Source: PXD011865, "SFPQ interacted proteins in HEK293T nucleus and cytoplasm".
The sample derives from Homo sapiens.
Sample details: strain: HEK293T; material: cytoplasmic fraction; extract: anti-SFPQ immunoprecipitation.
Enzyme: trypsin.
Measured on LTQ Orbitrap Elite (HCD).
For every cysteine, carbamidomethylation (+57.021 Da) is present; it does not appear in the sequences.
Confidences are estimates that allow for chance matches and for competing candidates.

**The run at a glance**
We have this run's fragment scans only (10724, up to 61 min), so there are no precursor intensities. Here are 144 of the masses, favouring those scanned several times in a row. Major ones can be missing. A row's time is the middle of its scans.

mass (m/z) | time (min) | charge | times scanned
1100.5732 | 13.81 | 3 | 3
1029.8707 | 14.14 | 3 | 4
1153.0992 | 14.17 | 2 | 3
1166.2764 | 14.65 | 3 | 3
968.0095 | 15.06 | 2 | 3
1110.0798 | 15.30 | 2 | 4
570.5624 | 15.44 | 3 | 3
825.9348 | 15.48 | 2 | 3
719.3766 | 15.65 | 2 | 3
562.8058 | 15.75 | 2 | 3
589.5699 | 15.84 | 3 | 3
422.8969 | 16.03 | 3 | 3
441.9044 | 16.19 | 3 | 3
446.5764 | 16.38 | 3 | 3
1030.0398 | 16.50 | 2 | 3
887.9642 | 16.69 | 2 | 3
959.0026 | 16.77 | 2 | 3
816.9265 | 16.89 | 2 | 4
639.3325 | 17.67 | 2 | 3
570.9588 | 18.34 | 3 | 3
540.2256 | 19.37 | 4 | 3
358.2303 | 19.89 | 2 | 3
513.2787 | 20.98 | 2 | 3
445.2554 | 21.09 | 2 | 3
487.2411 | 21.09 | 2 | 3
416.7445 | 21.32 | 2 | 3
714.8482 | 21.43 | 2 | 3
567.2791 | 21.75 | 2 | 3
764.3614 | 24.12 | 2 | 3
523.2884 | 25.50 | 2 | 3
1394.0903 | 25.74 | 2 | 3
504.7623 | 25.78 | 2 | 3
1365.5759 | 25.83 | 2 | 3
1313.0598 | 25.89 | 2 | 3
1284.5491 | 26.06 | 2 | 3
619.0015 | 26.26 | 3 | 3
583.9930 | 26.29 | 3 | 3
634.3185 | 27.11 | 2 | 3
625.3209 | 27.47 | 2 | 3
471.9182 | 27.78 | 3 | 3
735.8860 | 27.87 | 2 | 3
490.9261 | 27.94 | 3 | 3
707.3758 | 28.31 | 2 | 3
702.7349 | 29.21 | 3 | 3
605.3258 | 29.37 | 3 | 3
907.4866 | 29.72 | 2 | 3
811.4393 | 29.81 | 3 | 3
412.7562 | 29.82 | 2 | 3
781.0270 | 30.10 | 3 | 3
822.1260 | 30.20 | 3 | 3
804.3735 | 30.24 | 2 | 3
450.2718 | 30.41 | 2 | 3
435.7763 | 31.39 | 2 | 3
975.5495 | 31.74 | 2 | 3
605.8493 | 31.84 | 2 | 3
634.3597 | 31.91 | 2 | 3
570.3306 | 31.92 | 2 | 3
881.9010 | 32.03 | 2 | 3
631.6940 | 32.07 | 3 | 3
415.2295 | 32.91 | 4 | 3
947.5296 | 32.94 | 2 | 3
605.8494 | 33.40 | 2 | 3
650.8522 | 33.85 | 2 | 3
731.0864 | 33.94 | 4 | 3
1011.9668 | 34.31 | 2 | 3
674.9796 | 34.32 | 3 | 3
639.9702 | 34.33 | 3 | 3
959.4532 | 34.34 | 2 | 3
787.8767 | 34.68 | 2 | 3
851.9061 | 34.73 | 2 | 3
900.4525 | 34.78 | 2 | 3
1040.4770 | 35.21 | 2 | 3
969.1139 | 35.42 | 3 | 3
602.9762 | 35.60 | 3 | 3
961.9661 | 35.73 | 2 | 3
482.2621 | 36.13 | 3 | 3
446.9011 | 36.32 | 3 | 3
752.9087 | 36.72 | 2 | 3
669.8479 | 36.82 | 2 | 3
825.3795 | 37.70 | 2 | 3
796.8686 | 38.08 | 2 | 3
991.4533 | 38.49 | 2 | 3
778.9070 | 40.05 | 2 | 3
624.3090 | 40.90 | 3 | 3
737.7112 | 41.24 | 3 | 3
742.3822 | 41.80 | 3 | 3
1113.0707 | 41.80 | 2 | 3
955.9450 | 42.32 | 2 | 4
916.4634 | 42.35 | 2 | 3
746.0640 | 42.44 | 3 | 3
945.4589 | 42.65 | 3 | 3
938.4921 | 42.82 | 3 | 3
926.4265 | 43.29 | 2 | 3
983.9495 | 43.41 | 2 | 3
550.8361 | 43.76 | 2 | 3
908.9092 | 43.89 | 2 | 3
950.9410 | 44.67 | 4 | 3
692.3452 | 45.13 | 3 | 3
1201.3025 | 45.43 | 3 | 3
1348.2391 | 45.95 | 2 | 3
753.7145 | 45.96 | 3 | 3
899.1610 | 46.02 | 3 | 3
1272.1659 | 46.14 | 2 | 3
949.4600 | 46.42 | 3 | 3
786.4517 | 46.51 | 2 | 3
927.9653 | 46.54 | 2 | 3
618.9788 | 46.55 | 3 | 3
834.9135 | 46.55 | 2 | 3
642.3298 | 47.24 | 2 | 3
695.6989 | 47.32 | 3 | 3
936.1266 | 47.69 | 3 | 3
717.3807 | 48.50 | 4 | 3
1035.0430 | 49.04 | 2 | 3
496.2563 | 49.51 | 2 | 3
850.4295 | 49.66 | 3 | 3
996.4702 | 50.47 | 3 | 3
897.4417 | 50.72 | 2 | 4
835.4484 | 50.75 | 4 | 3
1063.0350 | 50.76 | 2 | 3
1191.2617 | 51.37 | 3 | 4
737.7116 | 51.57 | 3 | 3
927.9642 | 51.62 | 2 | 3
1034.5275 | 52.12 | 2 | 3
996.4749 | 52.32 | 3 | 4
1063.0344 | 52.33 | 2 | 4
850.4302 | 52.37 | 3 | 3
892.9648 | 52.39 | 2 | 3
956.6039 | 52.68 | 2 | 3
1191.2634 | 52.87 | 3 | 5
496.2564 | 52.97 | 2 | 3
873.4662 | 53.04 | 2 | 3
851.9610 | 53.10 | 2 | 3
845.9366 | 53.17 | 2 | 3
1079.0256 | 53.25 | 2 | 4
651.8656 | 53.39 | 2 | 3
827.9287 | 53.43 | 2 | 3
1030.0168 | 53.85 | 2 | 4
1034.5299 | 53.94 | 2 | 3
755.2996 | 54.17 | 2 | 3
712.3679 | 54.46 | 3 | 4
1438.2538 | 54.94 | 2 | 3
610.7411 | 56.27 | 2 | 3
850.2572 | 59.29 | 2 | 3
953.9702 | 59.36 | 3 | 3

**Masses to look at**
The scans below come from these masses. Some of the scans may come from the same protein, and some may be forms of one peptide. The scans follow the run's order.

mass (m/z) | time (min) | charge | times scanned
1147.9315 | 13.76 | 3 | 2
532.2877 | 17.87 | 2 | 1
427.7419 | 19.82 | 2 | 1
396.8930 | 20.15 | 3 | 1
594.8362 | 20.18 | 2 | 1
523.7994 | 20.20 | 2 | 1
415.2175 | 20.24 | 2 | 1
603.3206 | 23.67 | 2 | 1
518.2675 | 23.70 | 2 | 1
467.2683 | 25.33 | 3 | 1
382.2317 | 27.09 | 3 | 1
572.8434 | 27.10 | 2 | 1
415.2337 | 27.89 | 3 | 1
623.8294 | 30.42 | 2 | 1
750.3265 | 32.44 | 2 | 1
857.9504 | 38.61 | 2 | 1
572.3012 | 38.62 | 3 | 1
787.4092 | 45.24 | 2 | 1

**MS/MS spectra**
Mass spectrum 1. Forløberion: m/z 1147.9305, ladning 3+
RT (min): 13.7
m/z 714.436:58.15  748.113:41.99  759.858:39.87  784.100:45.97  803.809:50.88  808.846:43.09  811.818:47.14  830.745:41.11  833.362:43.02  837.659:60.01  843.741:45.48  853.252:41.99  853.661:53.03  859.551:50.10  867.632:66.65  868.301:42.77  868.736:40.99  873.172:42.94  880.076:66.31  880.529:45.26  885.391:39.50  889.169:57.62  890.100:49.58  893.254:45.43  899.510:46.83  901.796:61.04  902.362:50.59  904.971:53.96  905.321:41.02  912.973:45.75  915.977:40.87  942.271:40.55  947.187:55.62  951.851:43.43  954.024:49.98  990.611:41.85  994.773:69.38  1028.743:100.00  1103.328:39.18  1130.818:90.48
Matched peaks: none made
Proposed sequence: unknown

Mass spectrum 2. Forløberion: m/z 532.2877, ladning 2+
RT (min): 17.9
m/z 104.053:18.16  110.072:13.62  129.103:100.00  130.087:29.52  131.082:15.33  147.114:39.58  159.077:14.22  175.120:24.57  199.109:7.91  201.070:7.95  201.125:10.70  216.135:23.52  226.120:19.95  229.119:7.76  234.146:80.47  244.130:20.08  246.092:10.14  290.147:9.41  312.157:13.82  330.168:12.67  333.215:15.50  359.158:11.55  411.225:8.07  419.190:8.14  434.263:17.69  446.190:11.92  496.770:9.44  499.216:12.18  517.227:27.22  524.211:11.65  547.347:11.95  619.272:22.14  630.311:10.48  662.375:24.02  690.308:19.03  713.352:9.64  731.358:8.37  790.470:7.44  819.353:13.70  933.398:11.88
Matched peaks: y1 = 147.114; y2 = 234.146; y3 = 333.215; y4 = 434.263; y5 = 547.347; y6 = 662.375; y7 = 790.470; y9++ = 496.770; b2 = 159.077; b5 = 517.227; b6 = 630.311; b7 = 731.358; y1-H2O = 129.103; y1-NH3 = 130.087; y2-H2O = 216.135; b5-H2O = 499.216; b7-H2O = 713.352; a2 = 131.082; int. TV = 201.125; int. DI = 229.119; int. DK = 244.130; int. DIT-H2O = 312.157; int. DIT = 330.168; int. DKD = 359.158; int. SDKD = 446.190
Proposed sequence: ASDKDITVSK
Estimated confidence: 0.99
Source protein: Nuclear pore complex protein Nup153 (NUP153, P49790)
Apparently also in the isolation window: MNEAAEEDR/2 at m/z 532.72, with y1 = 175.120; b2 = 246.092; y2 = 290.147; y3 = 419.190; y5 = 619.272; y6 = 690.308; y7 = 819.353; y8 = 933.398

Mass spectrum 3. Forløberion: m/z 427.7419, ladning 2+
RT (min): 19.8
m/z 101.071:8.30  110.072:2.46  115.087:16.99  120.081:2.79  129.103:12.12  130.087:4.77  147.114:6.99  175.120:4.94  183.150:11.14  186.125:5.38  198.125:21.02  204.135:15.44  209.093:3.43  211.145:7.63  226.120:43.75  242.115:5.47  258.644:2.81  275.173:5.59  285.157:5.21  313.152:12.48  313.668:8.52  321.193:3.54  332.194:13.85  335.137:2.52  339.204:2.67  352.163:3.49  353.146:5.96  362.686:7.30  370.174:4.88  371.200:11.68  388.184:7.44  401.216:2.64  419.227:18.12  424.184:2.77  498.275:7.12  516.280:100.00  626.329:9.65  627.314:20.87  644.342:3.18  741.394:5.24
Matched peaks: y1 = 147.114; y2 = 204.135; y3 = 275.173; y4 = 332.194; y5 = 419.227; y6 = 516.280; y6++ = 258.644; y7 = 644.342; y8 = 741.394; y8++ = 371.200; b2 = 211.145; b3 = 339.204; y1-H2O = 129.103; y1-NH3 = 130.087; y2-H2O = 186.125; y5-H2O = 401.216; y6-H2O = 498.275; y7-H2O = 626.329; y7-NH3 = 627.314; y7-H2O++ = 313.668; y8-NH3++ = 362.686; b3-H2O = 321.193; a2 = 183.150; int. PQ-CO = 198.125; int. PQ = 226.120; int. PSG = 242.115; int. QPS = 313.152; int. QPSG = 370.174; imm(Q) = 101.071
Proposed sequence: LPQPSGAGK
Estimated confidence: 0.99
Source protein: Zinc finger C2HC domain-containing protein 1A (ZC2HC1A, Q96GY0)

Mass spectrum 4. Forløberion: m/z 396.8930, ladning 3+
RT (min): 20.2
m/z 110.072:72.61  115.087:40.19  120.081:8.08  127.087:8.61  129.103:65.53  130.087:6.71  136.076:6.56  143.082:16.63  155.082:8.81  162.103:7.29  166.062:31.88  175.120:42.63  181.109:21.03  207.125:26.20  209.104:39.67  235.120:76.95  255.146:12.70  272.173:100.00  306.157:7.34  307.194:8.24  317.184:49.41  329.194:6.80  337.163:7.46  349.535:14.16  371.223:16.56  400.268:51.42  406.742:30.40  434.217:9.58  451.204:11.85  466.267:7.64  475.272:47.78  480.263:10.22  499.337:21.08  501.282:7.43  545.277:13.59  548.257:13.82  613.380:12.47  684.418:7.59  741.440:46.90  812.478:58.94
Matched peaks: y1 = 175.120; y2 = 272.173; y3 = 400.268; y4 = 499.337; y5 = 613.380; y5++ = 307.194; y6 = 684.418; y7 = 741.440; y7++ = 371.223; y8 = 812.478; y8++ = 406.742; y9++ = 475.272; y9+++ = 317.184; y10+++ = 349.535; b2 = 143.082; y2-NH3 = 255.146; a2 = 115.087; int. HA-CO = 181.109; int. PH-CO = 207.125; int. HA = 209.104; int. PH = 235.120; int. APH = 306.157; int. HAGA = 337.163; int. PHAGA = 434.217; int. PHAGAN = 548.257; imm(H) = 110.072
Proposed sequence: AAPHAGANVKPR
Estimated confidence: 0.99
Source protein: Zinc finger C2HC domain-containing protein 1A (ZC2HC1A, Q96GY0)

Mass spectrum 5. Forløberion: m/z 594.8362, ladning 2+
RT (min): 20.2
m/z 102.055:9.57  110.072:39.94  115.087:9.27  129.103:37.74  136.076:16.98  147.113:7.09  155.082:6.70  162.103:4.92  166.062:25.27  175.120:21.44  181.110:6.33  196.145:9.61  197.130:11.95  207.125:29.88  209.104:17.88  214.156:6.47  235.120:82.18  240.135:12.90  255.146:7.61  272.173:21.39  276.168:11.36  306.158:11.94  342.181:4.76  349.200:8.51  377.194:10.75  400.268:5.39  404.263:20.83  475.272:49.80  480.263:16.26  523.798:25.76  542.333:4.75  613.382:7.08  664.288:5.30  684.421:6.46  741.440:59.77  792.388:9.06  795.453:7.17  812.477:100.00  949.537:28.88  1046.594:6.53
Same neutral mass as scan 4, in a different charge state and at about the same time. Recurring here: scan 4's y1, y2, y3, y5, y6, y7, y8 and y9++.
Matched peaks: y1 = 175.120; y2 = 272.173; y3 = 400.268; y5 = 613.382; y6 = 684.421; y7 = 741.440; y8 = 812.477; y9 = 949.537; y9++ = 475.272; y10 = 1046.594; y10++ = 523.798; b3 = 240.135; b4 = 377.194; y2-NH3 = 255.146; y8-NH3 = 795.453; a2 = 115.087; a4 = 349.200; int. HA-CO = 181.110; int. PH-CO = 207.125; int. HA = 209.104; int. PH = 235.120; int. APH = 306.158; int. GANV = 342.181; imm(H) = 110.072
Proposed sequence: AAPHAGANVKPR
Estimated confidence: 0.99
Source protein: Zinc finger C2HC domain-containing protein 1A (ZC2HC1A, Q96GY0)

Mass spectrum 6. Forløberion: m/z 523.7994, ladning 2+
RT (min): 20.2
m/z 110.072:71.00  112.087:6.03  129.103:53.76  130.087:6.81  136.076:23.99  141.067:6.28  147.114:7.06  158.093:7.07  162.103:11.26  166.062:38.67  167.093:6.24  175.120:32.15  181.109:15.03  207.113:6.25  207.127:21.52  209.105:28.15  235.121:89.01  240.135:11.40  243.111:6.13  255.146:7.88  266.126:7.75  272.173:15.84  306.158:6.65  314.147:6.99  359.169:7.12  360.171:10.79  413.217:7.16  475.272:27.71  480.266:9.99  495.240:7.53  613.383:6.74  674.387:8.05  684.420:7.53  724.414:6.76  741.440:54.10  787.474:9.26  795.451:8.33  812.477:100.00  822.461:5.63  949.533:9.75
Compared with scan 4, this peptide measures about 142.07 Da lighter. The peaks in common include scan 4's y1, y2, y5, y6, y7, y8 and y9++.
Matched peaks: y1 = 175.120; y2 = 272.173; y5 = 613.383; y6 = 684.420; y7 = 741.440; y8 = 812.477; y9 = 949.533; y9++ = 475.272; b2 = 235.121; b3 = 306.158; y1-NH3 = 158.093; y2-NH3 = 255.146; y7-NH3 = 724.414; y8-NH3 = 795.451; a2 = 207.127; int. HA-CO = 181.109; int. HA = 209.105; int. GAN = 243.111; int. HAG = 266.126; int. AGAN = 314.147; imm(H) = 110.072; imm(R-NH3) = 112.087
Proposed sequence: PHAGANVKPR
Estimated confidence: 0.99
Source protein: Zinc finger C2HC domain-containing protein 1A (ZC2HC1A, Q96GY0)

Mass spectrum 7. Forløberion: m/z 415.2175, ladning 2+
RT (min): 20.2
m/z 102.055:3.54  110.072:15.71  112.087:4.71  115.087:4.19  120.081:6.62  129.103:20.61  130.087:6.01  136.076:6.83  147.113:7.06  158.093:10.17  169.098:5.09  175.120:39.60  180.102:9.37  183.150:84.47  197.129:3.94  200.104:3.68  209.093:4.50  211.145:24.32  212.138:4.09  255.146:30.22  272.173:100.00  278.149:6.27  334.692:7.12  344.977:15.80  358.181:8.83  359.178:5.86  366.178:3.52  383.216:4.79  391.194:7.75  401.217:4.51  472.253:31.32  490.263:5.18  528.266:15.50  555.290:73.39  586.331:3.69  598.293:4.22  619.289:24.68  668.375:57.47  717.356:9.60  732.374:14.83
Matched peaks: y1 = 175.120; y2 = 272.173; y3 = 401.217; y4 = 472.253; y5 = 619.289; y6 = 732.374; b2 = 211.145; b3 = 358.181; y1-NH3 = 158.093; y2-NH3 = 255.146; y5-CH4SO = 555.290; y6-CH4SO = 668.375; a2 = 183.150; parent-CH4SO++ = 383.216; imm(E) = 102.055; imm(R-NH3) = 112.087
Proposed sequence: PLM(ox)AEPR
Estimated confidence: 0.99
Source protein: Cleavage stimulation factor subunit 2 (CSTF2, P33240)

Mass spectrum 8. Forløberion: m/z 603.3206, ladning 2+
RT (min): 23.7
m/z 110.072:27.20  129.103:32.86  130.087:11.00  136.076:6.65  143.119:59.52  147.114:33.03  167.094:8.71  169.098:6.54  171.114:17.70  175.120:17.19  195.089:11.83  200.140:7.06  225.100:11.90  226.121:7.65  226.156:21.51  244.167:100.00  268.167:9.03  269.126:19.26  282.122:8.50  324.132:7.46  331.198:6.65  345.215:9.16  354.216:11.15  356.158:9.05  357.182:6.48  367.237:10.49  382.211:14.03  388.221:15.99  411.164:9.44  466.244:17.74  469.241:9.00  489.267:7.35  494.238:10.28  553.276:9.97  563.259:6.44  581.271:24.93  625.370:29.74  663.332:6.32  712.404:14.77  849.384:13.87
Matched peaks: y1 = 147.114; y2 = 244.167; y6 = 625.370; y7 = 712.404; b2 = 171.114; b4 = 357.182; b5 = 494.238; b6 = 581.271; b9 = 849.384; y1-H2O = 129.103; y1-NH3 = 130.087; y2-H2O = 226.156; b6-H2O = 563.259; a2 = 143.119; a5 = 466.244; a6 = 553.276; int. GH-CO = 167.094; int. GH = 195.089; int. HS = 225.100; int. PGN = 269.126; int. GHS = 282.122; int. EGH = 324.132; int. SPGN = 356.158; int. PGNL = 382.211; int. EGHS = 411.164; imm(H) = 110.072
Proposed sequence: GIEGHSPGNLPK
Estimated confidence: 0.99
Source protein: Zinc finger C2HC domain-containing protein 1A (ZC2HC1A, Q96GY0)

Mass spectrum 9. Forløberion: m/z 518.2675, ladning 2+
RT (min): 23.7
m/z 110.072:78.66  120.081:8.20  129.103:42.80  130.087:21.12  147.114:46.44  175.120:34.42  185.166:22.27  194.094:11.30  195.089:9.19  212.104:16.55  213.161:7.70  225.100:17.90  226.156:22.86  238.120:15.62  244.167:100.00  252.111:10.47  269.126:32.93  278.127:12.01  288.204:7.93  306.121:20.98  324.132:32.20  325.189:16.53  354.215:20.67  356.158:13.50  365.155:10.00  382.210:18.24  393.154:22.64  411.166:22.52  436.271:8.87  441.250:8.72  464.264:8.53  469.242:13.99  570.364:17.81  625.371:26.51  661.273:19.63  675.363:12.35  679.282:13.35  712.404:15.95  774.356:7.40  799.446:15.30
Against scan 8, the neutral mass is about 170.11 Da lighter. The peaks in common include that scan's y1, y2, y6 and y7. Moved by the same mass: scan 8's b5 to 324.132 (b3 here), b6 to 411.166 (b4 here), b9 to 679.282 (b7 here).
Matched peaks: y1 = 147.114; y2 = 244.167; y6 = 625.371; y7 = 712.404; b3 = 324.132; b4 = 411.166; b7 = 679.282; y1-H2O = 129.103; y1-NH3 = 130.087; y2-H2O = 226.156; b3-H2O = 306.121; b4-H2O = 393.154; b7-H2O = 661.273; b8-H2O = 774.356; int. GH = 195.089; int. HS = 225.100; int. PGN = 269.126; int. NLP = 325.189; int. SPGN = 356.158; int. PGNL = 382.210; imm(H) = 110.072
Proposed sequence: EGHSPGNLPK
Estimated confidence: 0.99
Source protein: Zinc finger C2HC domain-containing protein 1A (ZC2HC1A, Q96GY0)

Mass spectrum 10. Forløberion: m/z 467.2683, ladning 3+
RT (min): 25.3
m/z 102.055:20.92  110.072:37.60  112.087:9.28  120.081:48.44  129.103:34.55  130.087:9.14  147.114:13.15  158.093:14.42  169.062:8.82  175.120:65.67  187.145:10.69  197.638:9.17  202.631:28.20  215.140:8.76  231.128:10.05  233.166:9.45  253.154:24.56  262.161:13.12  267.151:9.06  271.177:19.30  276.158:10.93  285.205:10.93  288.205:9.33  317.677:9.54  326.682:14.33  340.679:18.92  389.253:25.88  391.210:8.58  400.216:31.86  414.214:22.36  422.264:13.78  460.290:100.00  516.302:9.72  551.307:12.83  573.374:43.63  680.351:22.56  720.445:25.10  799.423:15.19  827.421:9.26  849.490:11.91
Matched peaks: y1 = 175.120; y2 = 288.205; y3 = 389.253; y4 = 460.290; y5 = 573.374; y6 = 720.445; y7 = 849.490; b2 = 285.205; b3 = 422.264; b4 = 551.307; b4++ = 276.158; b5 = 680.351; b5++ = 340.679; b6 = 827.421; b6++ = 414.214; y1-NH3 = 158.093; y2-NH3 = 271.177; b3-H2O++ = 202.631; b4-H2O++ = 267.151; a6 = 799.423; int. TI-CO = 187.145; int. TI = 215.140; imm(E) = 102.055; imm(H) = 110.072; imm(R-NH3) = 112.087; imm(F) = 120.081
Proposed sequence: RKHEEFIATIR
Estimated confidence: 0.99
Source protein: Zinc finger C2HC domain-containing protein 1A (ZC2HC1A, Q96GY0)

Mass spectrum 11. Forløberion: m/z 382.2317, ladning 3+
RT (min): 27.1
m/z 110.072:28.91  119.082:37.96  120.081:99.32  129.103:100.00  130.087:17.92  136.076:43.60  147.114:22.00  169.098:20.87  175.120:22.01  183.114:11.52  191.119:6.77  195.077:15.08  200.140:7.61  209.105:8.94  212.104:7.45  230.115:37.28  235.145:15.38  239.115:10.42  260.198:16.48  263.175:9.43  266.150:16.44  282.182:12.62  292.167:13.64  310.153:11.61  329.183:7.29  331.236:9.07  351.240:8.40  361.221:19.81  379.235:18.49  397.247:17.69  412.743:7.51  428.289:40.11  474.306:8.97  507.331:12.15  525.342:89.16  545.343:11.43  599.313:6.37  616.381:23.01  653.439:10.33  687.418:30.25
Matched peaks: y1 = 147.114; y2 = 260.198; y3 = 331.236; y4 = 428.289; y5 = 525.342; y5++ = 263.175; y6 = 653.439; b2 = 230.115; b3 = 329.183; y1-H2O = 129.103; y1-NH3 = 130.087; b2-H2O = 212.104; int. PPA = 266.150; int. PAL = 282.182; int. PPAL = 379.235; imm(Y) = 136.076
Proposed sequence: TQVYKPPALK
Estimated confidence: 0.99
Source protein: Zinc finger C2HC domain-containing protein 1A (ZC2HC1A, Q96GY0)
Apparently also in the isolation window: FATHAAALSVR/3 at m/z 381.88, with y1 = 175.120; y3 = 361.221; y4 = 474.306; y5 = 545.343; y6 = 616.381; y7 = 687.418

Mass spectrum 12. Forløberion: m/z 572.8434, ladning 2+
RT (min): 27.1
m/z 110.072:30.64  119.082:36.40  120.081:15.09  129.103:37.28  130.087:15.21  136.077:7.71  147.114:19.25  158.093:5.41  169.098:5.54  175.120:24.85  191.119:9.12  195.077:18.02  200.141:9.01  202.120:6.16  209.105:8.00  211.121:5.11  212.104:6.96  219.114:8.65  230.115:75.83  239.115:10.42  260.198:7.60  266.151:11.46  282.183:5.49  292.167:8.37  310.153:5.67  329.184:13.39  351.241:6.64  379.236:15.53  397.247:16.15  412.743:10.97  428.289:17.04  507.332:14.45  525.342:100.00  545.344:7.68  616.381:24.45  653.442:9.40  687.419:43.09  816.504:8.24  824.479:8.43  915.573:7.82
Same neutral mass as scan 11, in a different charge state and at about the same time. Shared peaks include scan 11's b2, b3, y1, y2, y4, y5 and y6.
Matched peaks: y1 = 147.114; y2 = 260.198; y4 = 428.289; y5 = 525.342; y6 = 653.442; y7 = 816.504; y8 = 915.573; b2 = 230.115; b3 = 329.184; y1-H2O = 129.103; y1-NH3 = 130.087; b2-H2O = 212.104; a2 = 202.120; int. PA = 169.098; int. PPA = 266.151; int. PAL = 282.183; int. YK = 292.167; int. PPAL = 379.236; imm(Y) = 136.077
Proposed sequence: TQVYKPPALK
Estimated confidence: 0.99
Source protein: Zinc finger C2HC domain-containing protein 1A (ZC2HC1A, Q96GY0)
Apparently also in the isolation window: FATHAAALSVR/2 at m/z 572.32, with y1 = 175.120; b2 = 219.114; y5 = 545.344; y6 = 616.381; y7 = 687.419; y8 = 824.479

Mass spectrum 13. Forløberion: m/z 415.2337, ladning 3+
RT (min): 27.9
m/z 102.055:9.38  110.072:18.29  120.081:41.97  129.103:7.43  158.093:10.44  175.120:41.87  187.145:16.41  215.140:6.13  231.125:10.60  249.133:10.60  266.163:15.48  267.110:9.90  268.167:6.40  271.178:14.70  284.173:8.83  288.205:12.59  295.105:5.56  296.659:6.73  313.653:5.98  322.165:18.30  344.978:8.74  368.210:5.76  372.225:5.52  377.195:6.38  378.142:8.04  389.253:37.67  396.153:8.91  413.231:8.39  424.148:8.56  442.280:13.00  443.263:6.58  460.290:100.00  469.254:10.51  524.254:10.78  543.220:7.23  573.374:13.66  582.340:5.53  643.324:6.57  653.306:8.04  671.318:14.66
Against scan 10, this peptide measures about 156.10 Da lighter. Shared peaks include scan 10's y1, y2, y3, y4 and y5. Shifted by that mass: that scan's b3 to 266.163 (b2 here), b5 to 524.254 (b4 here), b6 to 671.318 (b5 here).
Matched peaks: y1 = 175.120; y2 = 288.205; y3 = 389.253; y4 = 460.290; y5 = 573.374; b2 = 266.163; b4 = 524.254; b5 = 671.318; y1-NH3 = 158.093; y2-NH3 = 271.178; y3-NH3 = 372.225; y4-H2O = 442.280; y4-NH3 = 443.263; b2-NH3 = 249.133; b3-H2O = 377.195; b5-H2O = 653.306; a5 = 643.324; int. TI-CO = 187.145; int. TI = 215.140; int. HE = 267.110; int. HEE-H2O = 378.142; int. HEE = 396.153; int. HEEF = 543.220; imm(E) = 102.055; imm(H) = 110.072; imm(F) = 120.081
Proposed sequence: KHEEFIATIR
Estimated confidence: 0.99
Source protein: Zinc finger C2HC domain-containing protein 1A (ZC2HC1A, Q96GY0)

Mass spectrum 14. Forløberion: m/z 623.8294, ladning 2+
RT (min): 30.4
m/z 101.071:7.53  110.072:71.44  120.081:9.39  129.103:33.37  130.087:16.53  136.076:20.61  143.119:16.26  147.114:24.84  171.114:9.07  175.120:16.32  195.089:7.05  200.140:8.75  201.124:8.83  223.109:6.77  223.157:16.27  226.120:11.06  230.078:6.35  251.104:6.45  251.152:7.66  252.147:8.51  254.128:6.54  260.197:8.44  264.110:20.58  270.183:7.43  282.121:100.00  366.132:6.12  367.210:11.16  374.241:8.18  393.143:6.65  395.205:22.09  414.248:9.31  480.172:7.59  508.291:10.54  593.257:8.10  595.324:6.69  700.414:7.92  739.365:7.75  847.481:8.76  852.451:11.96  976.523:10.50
Matched peaks: y1 = 147.114; y2 = 260.197; y3 = 374.241; y6 = 739.365; y7 = 852.451; b3 = 282.121; b4 = 395.205; b5 = 508.291; b6 = 595.324; y1-H2O = 129.103; y1-NH3 = 130.087; b3-H2O = 264.110; a3 = 254.128; a4 = 367.210; int. GH = 195.089; int. LS = 201.124; int. SY-CO = 223.109; int. HI-CO = 223.157; int. DN = 230.078; int. SY = 251.104; int. HI = 251.152; int. SYD = 366.132; int. YDN = 393.143; int. SYDN = 480.172; imm(H) = 110.072; imm(Y) = 136.076
Proposed sequence: SGHILSYDNIK
Estimated confidence: 0.99
Source protein: Nuclear receptor corepressor 1 (NCOR1, O75376)

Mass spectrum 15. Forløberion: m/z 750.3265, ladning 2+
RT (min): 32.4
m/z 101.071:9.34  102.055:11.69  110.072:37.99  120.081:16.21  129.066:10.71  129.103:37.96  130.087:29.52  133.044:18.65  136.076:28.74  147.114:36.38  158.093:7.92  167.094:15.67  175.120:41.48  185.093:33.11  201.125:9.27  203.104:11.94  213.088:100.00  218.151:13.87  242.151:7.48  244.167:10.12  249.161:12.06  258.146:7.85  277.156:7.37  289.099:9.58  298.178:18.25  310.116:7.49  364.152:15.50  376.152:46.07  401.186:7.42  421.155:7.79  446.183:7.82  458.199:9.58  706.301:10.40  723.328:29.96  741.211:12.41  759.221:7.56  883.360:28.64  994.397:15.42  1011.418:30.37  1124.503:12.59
Matched peaks: y1 = 175.120; y5 = 723.328; y6 = 883.360; y7 = 1011.418; y8 = 1124.503; b2 = 213.088; b3 = 376.152; y1-NH3 = 158.093; y3-NH3 = 446.183; y5-NH3 = 706.301; y7-NH3 = 994.397; a2 = 185.093; int. IQ = 242.151; int. YI-CO = 249.161; int. YI = 277.156; int. QC = 289.099; int. CPY = 421.155; imm(Q) = 101.071; imm(C(cam)) = 133.044; imm(Y) = 136.076
Proposed sequence: PDYIQCPYCQR
Estimated confidence: 0.99
Source protein: Zinc finger C2HC domain-containing protein 1A (ZC2HC1A, Q96GY0)

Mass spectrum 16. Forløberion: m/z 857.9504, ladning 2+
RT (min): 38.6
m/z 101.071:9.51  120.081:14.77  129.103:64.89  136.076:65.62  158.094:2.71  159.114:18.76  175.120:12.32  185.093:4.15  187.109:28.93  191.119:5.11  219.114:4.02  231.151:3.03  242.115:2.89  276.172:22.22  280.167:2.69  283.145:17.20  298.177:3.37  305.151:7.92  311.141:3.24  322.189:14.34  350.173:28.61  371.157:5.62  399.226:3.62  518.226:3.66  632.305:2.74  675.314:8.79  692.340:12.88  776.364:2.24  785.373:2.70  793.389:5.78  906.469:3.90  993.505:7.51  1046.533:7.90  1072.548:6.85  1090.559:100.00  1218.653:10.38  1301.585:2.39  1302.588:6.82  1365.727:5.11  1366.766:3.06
Matched peaks: y1 = 175.120; y2 = 322.189; y6 = 692.340; y7 = 793.389; y8 = 906.469; y9 = 993.505; y10 = 1090.559; y11 = 1218.653; y12 = 1365.727; b2 = 187.109; b3 = 350.173; y1-NH3 = 158.094; y6-NH3 = 675.314; y7-NH3 = 776.364; y10-H2O = 1072.548; a2 = 159.114; int. PS = 185.093; int. PSG = 242.115; int. FK = 276.172; int. PSL-H2O = 280.167; int. YF-CO = 283.145; int. PSL = 298.177; int. YF = 311.141; int. PSGE = 371.157; int. PSLT = 399.226; int. PSGEF = 518.226; imm(F) = 120.081; imm(Y) = 136.076
Proposed sequence: SVYFKPSLTPSGEFR
Estimated confidence: 0.99
Source protein: Nuclear pore complex protein Nup153 (NUP153, P49790)

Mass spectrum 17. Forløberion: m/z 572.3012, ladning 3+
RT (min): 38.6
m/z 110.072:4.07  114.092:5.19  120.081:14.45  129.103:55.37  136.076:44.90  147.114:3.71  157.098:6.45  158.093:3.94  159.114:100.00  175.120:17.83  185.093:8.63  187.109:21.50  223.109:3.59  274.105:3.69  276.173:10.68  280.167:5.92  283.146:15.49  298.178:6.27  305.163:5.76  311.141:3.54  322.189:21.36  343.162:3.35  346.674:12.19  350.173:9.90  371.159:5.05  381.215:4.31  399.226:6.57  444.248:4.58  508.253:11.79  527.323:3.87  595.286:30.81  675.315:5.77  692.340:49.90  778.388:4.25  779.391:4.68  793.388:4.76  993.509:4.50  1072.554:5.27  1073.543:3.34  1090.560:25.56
Same neutral mass as scan 16, in a different charge state and at about the same time. Recurring here: that scan's b2, b3, y1, y2, y6, y7, y9 and y10.
Matched peaks: y1 = 175.120; y2 = 322.189; y4 = 508.253; y5 = 595.286; y6 = 692.340; y6++ = 346.674; y7 = 793.388; y9 = 993.509; y10 = 1090.560; b2 = 187.109; b3 = 350.173; y1-NH3 = 158.093; y2-NH3 = 305.163; y6-NH3 = 675.315; y10-H2O = 1072.554; a2 = 159.114; int. PS-CO = 157.098; int. PS = 185.093; int. SGE = 274.105; int. FK = 276.173; int. PSL-H2O = 280.167; int. YF-CO = 283.146; int. PSL = 298.178; int. YF = 311.141; int. TPSG = 343.162; int. PSGE = 371.159; int. PSLT = 399.226; imm(F) = 120.081; imm(Y) = 136.076
Proposed sequence: SVYFKPSLTPSGEFR
Estimated confidence: 0.99
Source protein: Nuclear pore complex protein Nup153 (NUP153, P49790)

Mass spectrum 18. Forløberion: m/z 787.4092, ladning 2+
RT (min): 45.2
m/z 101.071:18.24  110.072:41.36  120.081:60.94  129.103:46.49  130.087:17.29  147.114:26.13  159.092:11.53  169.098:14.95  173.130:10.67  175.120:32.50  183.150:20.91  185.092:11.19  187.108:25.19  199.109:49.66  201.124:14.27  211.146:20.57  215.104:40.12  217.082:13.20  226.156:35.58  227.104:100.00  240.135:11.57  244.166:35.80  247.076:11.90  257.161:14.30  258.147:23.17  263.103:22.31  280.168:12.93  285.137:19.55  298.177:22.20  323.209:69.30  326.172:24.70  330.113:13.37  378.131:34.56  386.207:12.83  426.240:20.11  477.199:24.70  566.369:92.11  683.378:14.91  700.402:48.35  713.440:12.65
Matched peaks: y1 = 147.114; y6 = 700.402; b2 = 215.104; b4 = 477.199; y1-H2O = 129.103; y1-NH3 = 130.087; y2-H2O = 257.161; y2-NH3 = 258.147; y3-NH3 = 386.207; y6-NH3 = 683.378; a2 = 187.108; int. PSL-H2O = 280.168; int. PSL = 298.177; int. DFD = 378.131; imm(Q) = 101.071; imm(H) = 110.072; imm(F) = 120.081
Proposed sequence: VDFDIFHPSLQQK
Estimated confidence: 0.90
Source protein: NADH dehydrogenase (ubiquinone) complex I, assembly factor 6 (NDUFAF6, Q330K2)

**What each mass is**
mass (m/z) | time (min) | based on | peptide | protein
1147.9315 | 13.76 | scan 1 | no label | -
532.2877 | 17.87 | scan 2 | ASDKDITVSK | NUP153
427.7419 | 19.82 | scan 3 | LPQPSGAGK | ZC2HC1A
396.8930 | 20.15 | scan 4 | AAPHAGANVKPR | ZC2HC1A
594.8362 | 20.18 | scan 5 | AAPHAGANVKPR | ZC2HC1A
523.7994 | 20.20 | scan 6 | PHAGANVKPR | ZC2HC1A
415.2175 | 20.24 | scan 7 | PLM(ox)AEPR | CSTF2
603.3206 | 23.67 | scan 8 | GIEGHSPGNLPK | ZC2HC1A
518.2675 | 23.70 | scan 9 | EGHSPGNLPK | ZC2HC1A
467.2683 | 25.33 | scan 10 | RKHEEFIATIR | ZC2HC1A
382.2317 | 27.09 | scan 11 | TQVYKPPALK | ZC2HC1A
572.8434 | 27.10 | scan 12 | TQVYKPPALK | ZC2HC1A
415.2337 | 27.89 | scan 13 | KHEEFIATIR | ZC2HC1A
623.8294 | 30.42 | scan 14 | SGHILSYDNIK | NCOR1
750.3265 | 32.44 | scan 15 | PDYIQCPYCQR | ZC2HC1A
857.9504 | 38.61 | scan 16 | SVYFKPSLTPSGEFR | NUP153
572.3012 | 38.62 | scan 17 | SVYFKPSLTPSGEFR | NUP153
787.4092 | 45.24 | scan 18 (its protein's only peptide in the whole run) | VDFDIFHPSLQQK | NDUFAF6 (rests on one peptide)

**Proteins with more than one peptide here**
- Scans 2, 16 and 17: 2 peptides of Nuclear pore complex protein Nup153 (NUP153, P49790). These scans cover residues 191-200 and 380-394 of its 1475 residues.
- Scans 3, 4, 5, 6, 8, 9, 10, 11, 12, 13 and 15: 9 peptides of Zinc finger C2HC domain-containing protein 1A (ZC2HC1A, Q96GY0). These scans cover residues 82-92, 117-127, 166-175, 190-198, 230-241 and 287-298 of its 325 residues.